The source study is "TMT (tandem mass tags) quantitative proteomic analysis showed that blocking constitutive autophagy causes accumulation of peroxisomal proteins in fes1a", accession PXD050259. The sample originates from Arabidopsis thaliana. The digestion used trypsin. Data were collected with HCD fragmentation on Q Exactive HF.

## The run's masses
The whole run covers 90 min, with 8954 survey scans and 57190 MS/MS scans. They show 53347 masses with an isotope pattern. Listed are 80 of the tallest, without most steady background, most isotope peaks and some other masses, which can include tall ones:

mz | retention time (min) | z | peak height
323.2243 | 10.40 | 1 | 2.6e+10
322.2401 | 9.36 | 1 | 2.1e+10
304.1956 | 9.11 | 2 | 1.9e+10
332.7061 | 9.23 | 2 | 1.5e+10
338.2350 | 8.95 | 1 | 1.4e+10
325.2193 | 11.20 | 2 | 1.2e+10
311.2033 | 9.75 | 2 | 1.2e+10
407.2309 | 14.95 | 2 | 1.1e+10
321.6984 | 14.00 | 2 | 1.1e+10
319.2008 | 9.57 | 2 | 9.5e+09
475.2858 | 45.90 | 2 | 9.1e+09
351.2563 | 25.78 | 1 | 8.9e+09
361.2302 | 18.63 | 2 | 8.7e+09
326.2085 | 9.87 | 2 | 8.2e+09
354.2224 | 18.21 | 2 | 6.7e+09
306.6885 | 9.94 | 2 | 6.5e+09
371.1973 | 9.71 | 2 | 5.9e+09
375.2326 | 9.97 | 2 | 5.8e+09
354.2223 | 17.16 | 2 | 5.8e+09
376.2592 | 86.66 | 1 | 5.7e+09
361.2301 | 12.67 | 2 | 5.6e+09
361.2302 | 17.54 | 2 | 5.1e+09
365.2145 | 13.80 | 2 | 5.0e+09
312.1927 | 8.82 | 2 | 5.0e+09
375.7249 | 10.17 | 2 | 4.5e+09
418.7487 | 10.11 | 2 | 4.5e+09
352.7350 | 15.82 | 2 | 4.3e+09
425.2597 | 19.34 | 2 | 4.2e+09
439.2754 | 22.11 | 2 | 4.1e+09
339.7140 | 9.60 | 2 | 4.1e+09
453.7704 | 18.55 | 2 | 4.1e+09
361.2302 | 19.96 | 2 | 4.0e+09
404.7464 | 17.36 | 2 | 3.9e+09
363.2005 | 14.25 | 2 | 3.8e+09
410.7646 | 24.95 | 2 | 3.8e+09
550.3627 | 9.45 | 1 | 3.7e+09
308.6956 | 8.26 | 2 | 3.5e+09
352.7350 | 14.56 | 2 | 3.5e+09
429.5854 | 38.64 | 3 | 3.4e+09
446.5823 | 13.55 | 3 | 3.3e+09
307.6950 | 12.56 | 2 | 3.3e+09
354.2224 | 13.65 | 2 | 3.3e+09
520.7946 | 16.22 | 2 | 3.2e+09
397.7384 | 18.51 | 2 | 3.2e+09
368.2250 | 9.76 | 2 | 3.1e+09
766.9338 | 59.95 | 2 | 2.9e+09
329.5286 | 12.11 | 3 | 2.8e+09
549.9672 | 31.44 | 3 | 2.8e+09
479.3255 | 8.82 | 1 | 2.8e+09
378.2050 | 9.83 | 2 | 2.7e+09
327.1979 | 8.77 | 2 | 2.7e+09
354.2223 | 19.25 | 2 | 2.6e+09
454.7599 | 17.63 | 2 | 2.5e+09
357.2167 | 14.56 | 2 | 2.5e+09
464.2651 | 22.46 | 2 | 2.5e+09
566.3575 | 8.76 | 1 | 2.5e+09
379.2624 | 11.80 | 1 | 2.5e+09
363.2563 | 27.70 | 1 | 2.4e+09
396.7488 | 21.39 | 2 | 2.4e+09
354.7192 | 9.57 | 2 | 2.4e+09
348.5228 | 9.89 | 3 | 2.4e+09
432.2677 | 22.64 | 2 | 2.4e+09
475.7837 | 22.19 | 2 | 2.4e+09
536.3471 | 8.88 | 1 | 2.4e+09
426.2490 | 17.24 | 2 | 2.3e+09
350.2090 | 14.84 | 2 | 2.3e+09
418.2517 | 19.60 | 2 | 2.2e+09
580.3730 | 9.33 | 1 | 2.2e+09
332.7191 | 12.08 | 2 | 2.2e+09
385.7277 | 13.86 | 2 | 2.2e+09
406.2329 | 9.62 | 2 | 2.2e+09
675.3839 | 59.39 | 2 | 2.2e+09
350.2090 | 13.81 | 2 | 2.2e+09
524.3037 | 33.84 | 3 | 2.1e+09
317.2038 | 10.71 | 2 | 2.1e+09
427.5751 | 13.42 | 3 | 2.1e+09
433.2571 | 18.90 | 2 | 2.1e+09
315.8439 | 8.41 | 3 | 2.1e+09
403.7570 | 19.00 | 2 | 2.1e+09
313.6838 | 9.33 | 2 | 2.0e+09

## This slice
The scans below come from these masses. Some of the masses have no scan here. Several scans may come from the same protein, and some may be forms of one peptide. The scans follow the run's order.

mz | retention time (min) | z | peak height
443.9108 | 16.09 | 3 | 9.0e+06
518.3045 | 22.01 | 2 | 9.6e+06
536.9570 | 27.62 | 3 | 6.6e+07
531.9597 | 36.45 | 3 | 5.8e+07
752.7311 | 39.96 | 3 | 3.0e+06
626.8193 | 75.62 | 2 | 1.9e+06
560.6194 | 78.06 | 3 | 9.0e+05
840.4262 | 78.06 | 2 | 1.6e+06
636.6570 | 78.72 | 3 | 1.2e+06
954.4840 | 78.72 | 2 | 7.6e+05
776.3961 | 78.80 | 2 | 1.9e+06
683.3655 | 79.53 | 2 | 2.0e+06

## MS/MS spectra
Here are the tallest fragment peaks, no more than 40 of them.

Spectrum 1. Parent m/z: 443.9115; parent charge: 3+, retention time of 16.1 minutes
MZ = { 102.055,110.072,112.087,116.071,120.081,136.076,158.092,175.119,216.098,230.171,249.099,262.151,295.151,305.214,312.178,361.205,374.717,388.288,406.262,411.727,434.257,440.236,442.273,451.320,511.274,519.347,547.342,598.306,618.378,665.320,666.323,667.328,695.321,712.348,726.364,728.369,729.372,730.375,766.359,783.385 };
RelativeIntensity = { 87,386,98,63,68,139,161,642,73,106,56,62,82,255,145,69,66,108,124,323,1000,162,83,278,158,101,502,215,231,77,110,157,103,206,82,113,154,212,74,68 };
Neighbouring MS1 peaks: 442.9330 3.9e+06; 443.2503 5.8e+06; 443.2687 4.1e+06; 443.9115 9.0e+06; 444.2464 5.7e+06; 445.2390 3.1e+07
Ions assigned:
- immonium E, 102.055
- immonium H, 110.072
- immonium R-NH3, 112.087
- y1-NH3, 158.092
- y1, 175.119
- y2-NH3, 295.151
- tag ion, 305.214
- y2, 312.178
- a1, 406.262
- b1, 434.257
- y3, 440.236
- y4, 511.274
- a2, 519.347
- b2, 547.342
- y5, 598.306
- b3, 618.378
- y6-NH3, 695.321
- y6, 712.348
- y7-NH3, 766.359
- y7, 783.385
Matches:
  [TMTpro]-EIANSAQHR, 0.99

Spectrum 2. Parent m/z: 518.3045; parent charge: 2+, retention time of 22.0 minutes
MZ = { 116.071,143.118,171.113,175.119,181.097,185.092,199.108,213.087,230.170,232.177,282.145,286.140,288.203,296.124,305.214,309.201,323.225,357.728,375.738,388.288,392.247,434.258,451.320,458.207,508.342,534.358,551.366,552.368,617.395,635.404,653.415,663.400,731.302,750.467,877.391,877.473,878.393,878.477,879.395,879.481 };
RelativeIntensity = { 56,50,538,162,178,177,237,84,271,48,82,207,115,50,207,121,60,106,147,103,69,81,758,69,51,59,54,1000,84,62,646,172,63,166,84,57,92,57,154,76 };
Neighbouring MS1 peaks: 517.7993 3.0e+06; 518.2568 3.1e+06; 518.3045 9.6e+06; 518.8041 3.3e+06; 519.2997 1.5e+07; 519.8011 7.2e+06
Ions assigned:
- a2, 143.118
- b2, 171.113
- int. PT-H2O, 181.097
- int. DP-CO, 185.092
- int. PT, 199.108
- int. DP, 213.087
- b3, 286.140
- tag ion, 305.214
- y4^2+, 375.738
- y1, 451.320
- y2-H2O, 534.358
- y2, 552.368
- y3-H2O, 635.404
- y3, 653.415
- y4, 750.467
Matches:
  LGDPTTK[TMTpro], 0.98

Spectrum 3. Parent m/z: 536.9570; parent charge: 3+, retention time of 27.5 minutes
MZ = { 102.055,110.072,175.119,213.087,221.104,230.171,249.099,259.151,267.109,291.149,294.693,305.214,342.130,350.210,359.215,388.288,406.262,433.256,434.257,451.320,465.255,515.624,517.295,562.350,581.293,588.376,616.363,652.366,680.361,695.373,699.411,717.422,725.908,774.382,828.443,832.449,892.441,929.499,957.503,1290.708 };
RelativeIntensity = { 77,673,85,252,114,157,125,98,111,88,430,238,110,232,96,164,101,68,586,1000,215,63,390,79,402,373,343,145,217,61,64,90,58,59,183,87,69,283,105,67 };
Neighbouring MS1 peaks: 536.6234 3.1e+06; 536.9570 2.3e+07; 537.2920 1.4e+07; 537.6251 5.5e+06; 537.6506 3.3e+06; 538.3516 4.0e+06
Ions assigned:
- immonium E, 102.055
- immonium H, 110.072
- int. PD, 213.087
- int. EH-H2O, 249.099
- int. EH, 267.109
- y2^2+, 294.693
- tag ion, 305.214
- int. PDE, 342.130
- y3-H2O^2+, 350.210
- y3^2+, 359.215
- a1, 406.262
- b1, 434.257
- y1, 451.320
- y5^2+, 465.255
- p-CH4SO^3+, 515.624
- b2-CH4SO, 517.295
- b2, 581.293
- y2, 588.376
- b3-CH4SO, 616.363
- a3, 652.366
- b3, 680.361
- y3-H2O, 699.411
- y3, 717.422
- b5-CH4SO, 828.443
- y4, 832.449
- b5, 892.441
- y5, 929.499
Matches:
  [TMTpro]-EM[Oxidation]VPDEHK[TMTpro], 0.99

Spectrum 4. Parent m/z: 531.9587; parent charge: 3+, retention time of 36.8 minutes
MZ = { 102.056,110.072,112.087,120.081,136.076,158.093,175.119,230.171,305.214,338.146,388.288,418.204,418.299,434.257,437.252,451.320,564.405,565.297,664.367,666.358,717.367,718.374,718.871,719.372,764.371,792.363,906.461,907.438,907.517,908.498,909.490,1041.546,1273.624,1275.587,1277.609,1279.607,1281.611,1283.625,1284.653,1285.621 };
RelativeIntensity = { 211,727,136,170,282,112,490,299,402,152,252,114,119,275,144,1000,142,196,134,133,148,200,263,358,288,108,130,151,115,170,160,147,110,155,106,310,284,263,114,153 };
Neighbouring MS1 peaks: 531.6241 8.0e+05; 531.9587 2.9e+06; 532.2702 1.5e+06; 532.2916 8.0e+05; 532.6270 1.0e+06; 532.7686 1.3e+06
Ions assigned:
- immonium E, 102.056
- immonium H, 110.072
- tag ion, 305.214
- b1, 434.257
- y1, 451.320
- b2, 565.297
- b3, 664.367
Matches:
  [TMTpro]-EMVPDEHK[TMTpro] picked at isotope +1, 0.95

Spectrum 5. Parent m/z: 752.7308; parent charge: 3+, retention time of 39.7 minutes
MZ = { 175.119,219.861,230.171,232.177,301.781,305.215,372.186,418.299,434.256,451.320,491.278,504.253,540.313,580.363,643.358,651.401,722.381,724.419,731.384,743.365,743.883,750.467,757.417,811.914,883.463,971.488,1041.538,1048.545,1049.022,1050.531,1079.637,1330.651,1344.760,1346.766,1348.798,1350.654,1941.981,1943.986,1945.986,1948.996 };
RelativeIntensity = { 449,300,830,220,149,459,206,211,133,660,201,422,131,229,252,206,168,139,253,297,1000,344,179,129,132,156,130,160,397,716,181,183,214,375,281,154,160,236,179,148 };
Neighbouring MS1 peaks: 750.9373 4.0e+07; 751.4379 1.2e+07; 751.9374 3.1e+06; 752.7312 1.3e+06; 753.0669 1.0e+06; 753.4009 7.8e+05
Ions assigned:
- y1, 175.119
- tag ion, 305.215
- y4-H2O^2+, 434.256
- y6^2+, 540.313
- y12^2+, 811.914
- b14^2+, 1041.538
Matches:
  [TMTpro]-TLDGGEDGQPPDK[TMTpro]YR, 0.60
  [TMTpro]-EGAIDLNGESWEAEK[TMTpro], 0.10

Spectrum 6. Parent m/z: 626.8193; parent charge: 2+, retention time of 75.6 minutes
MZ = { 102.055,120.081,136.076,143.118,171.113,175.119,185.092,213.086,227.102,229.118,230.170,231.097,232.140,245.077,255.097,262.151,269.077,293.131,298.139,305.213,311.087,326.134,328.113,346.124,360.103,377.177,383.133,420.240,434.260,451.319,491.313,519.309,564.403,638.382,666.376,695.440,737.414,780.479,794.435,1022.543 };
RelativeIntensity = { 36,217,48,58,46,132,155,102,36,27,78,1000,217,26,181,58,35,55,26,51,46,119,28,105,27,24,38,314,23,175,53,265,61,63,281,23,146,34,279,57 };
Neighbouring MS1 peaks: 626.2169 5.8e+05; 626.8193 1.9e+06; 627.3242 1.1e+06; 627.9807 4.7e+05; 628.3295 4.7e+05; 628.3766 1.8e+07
Ions assigned:
- immonium F, 120.081
- int. GI-CO, 143.118
- int. GI, 171.113
- y2-H2O, 213.086
- int. ID, 229.118
- y2, 231.097
- tag ion, 305.213
- y3-H2O, 328.113
- y3, 346.124
- b1, 420.240
- a2, 491.313
- b2, 519.309
- a3, 638.382
- b3, 666.376
- b4, 737.414
- b5, 794.435
- b7, 1022.543
Matches:
  [TMTpro]-DVFAGIDPD, 0.99

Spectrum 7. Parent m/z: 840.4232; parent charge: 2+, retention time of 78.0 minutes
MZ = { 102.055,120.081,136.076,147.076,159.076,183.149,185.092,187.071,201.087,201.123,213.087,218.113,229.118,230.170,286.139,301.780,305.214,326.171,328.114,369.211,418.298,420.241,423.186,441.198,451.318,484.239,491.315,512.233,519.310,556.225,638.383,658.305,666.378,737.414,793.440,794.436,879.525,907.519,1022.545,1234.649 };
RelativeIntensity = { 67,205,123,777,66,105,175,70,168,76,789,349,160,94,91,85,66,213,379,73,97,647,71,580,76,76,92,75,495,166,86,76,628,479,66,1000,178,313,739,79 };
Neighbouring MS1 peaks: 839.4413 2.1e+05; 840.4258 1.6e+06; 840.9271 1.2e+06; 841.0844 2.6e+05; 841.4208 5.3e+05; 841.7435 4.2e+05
Against scan 6, this peptide measures about 427.21 Da heavier. Recurring here: that scan's b1, b2, b3, b4, b5 and b7. Moved by the same mass: scan 6's y2 to 658.305 (y6 here).
Ions assigned:
- immonium F, 120.081
- y1, 147.076
- int. DA-CO, 159.076
- int. DP-CO, 185.092
- int. DA, 187.071
- y2-NH3, 201.087
- int. ID-CO, 201.123
- int. DP, 213.087
- y2, 218.113
- int. ID, 229.118
- int. GID, 286.139
- tag ion, 305.214
- int. IDP, 326.171
- int. DPD, 328.114
- b1, 420.241
- int. IDPD, 441.198
- a2, 491.315
- int. PDLDA, 512.233
- b2, 519.310
- a3, 638.383
- y6, 658.305
- b3, 666.378
- b4, 737.414
- b5, 794.436
- a6, 879.525
- b6, 907.519
- b7, 1022.545
Matches:
  [TMTpro]-DVFAGIDPDLDAQ, 0.99

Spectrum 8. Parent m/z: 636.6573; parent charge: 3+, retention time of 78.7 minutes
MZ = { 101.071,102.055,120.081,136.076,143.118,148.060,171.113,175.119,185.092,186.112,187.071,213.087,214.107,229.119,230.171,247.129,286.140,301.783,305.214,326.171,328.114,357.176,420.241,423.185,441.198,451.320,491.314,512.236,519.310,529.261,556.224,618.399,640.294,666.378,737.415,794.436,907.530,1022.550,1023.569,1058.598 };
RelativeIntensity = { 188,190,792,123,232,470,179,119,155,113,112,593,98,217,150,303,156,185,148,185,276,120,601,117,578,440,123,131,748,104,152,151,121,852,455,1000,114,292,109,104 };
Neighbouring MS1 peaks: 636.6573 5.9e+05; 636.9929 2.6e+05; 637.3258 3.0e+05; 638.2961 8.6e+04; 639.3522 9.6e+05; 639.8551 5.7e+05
Compared with scan 7, this peptide measures about 228.12 Da heavier. Recurring here: scan 7's b1, b2, b3, b4, b5 and b7.
Ions assigned:
- immonium Q, 101.071
- immonium E, 102.055
- immonium F, 120.081
- int. GI-CO, 143.118
- y1, 148.060
- int. GI, 171.113
- int. DP-CO, 185.092
- int. DA, 187.071
- int. DP, 213.087
- y2-H2O, 229.119
- y2, 247.129
- int. GID, 286.140
- tag ion, 305.214
- int. IDP, 326.171
- int. DPD, 328.114
- y3-H2O, 357.176
- b1, 420.241
- int. IDPD, 441.198
- a2, 491.314
- int. PDLDA, 512.236
- b2, 519.310
- int. PDLDAQ, 640.294
- b3, 666.378
- b4, 737.415
- b5, 794.436
- b7, 1022.550
Matches:
  [TMTpro]-DVFAGIDPDLDAQVE, 0.99

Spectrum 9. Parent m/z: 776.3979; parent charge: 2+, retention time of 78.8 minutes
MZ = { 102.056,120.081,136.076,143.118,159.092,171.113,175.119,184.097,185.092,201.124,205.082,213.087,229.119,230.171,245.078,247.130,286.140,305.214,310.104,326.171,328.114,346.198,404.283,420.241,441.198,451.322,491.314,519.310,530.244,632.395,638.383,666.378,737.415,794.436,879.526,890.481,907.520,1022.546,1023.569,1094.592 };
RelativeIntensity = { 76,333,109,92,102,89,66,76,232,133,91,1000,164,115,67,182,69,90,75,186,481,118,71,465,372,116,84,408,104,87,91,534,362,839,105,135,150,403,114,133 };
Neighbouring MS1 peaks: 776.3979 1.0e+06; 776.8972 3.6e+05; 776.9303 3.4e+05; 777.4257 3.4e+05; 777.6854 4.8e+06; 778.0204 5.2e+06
Compared with scan 7, this peptide measures about 128.05 Da lighter. Recurring here: scan 7's b1, b2, b3, b4, b5, b6 and b7. Moved by the same mass: scan 7's y6 to 530.244 (y5 here).
Ions assigned:
- immonium F, 120.081
- int. GI-CO, 143.118
- int. GI, 171.113
- int. DP-CO, 185.092
- int. ID-CO, 201.124
- y2, 205.082
- int. DP, 213.087
- int. ID, 229.119
- int. GID, 286.140
- tag ion, 305.214
- int. IDP, 326.171
- int. DPD, 328.114
- b1, 420.241
- int. IDPD, 441.198
- a2, 491.314
- b2, 519.310
- y5, 530.244
- a3, 638.383
- b3, 666.378
- b4, 737.415
- b5, 794.436
- a6, 879.526
- b6, 907.520
- b7, 1022.546
Matches:
  [TMTpro]-DVFAGIDPDLDA, 0.99

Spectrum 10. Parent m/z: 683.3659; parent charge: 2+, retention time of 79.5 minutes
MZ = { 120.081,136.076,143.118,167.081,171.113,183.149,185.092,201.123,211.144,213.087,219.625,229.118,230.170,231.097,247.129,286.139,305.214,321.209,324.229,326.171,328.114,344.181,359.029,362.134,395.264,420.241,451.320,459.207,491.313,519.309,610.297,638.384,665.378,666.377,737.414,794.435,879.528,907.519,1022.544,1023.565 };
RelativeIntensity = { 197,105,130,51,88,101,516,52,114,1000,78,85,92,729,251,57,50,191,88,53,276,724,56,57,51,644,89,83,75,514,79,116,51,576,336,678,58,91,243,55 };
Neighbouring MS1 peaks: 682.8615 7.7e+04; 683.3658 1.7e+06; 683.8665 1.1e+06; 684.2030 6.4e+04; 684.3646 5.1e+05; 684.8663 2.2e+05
Relative to scan 6, the neutral mass is about 113.09 Da heavier. Shared peaks include that scan's b1, b2, b3, b4, b5 and b7. Moved by the same mass: that scan's y2 to 344.181 (y3 here), y3 to 459.207 (y4 here).
Ions assigned:
- immonium F, 120.081
- int. GI-CO, 143.118
- int. GI, 171.113
- int. DP-CO, 185.092
- int. DP, 213.087
- y2-H2O, 229.118
- y2, 247.129
- int. GID, 286.139
- tag ion, 305.214
- y3-H2O, 326.171
- int. DPD, 328.114
- y3, 344.181
- b1, 420.241
- y4, 459.207
- a2, 491.313
- b2, 519.309
- a3, 638.384
- b3, 666.377
- b4, 737.414
- b5, 794.435
- a6, 879.528
- b6, 907.519
- b7, 1022.544
Matches:
  [TMTpro]-DVFAGIDPDL, 0.99

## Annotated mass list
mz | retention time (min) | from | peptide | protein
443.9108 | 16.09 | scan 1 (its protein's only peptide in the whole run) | [TMTpro]-EIANSAQHR | Helicase ATP-binding domain-containing protein (A0A178UJD5) (rests on one peptide)
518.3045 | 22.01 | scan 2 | LGDPTTK[TMTpro] | psbB (or a close relative)
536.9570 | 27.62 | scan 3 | [TMTpro]-EM[Oxidation]VPDEHK[TMTpro] | SYT1
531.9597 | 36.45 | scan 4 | [TMTpro]-EMVPDEHK[TMTpro] picked at isotope +1 | SYT1
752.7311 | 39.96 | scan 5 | [TMTpro]-TLDGGEDGQPPDK[TMTpro]YR (uncertain) | SYT1, if the peptide is right
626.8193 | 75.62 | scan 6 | [TMTpro]-DVFAGIDPD | psbB
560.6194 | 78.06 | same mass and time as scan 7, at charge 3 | [TMTpro]-DVFAGIDPDLDAQ | psbB
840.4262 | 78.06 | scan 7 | [TMTpro]-DVFAGIDPDLDAQ | psbB
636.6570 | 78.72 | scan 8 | [TMTpro]-DVFAGIDPDLDAQVE | psbB
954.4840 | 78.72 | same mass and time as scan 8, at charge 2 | [TMTpro]-DVFAGIDPDLDAQVE | psbB
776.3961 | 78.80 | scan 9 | [TMTpro]-DVFAGIDPDLDA | psbB
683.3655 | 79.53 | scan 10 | [TMTpro]-DVFAGIDPDL | psbB

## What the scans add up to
- Scans 2, 6, 7, 8, 9 and 10: 6 peptides of Photosystem II CP47 reaction center protein (psbB, P56777). These scans cover residues 477-491 and 498-504 of its 508 residues. 1 of the peptides could also come from a close relative.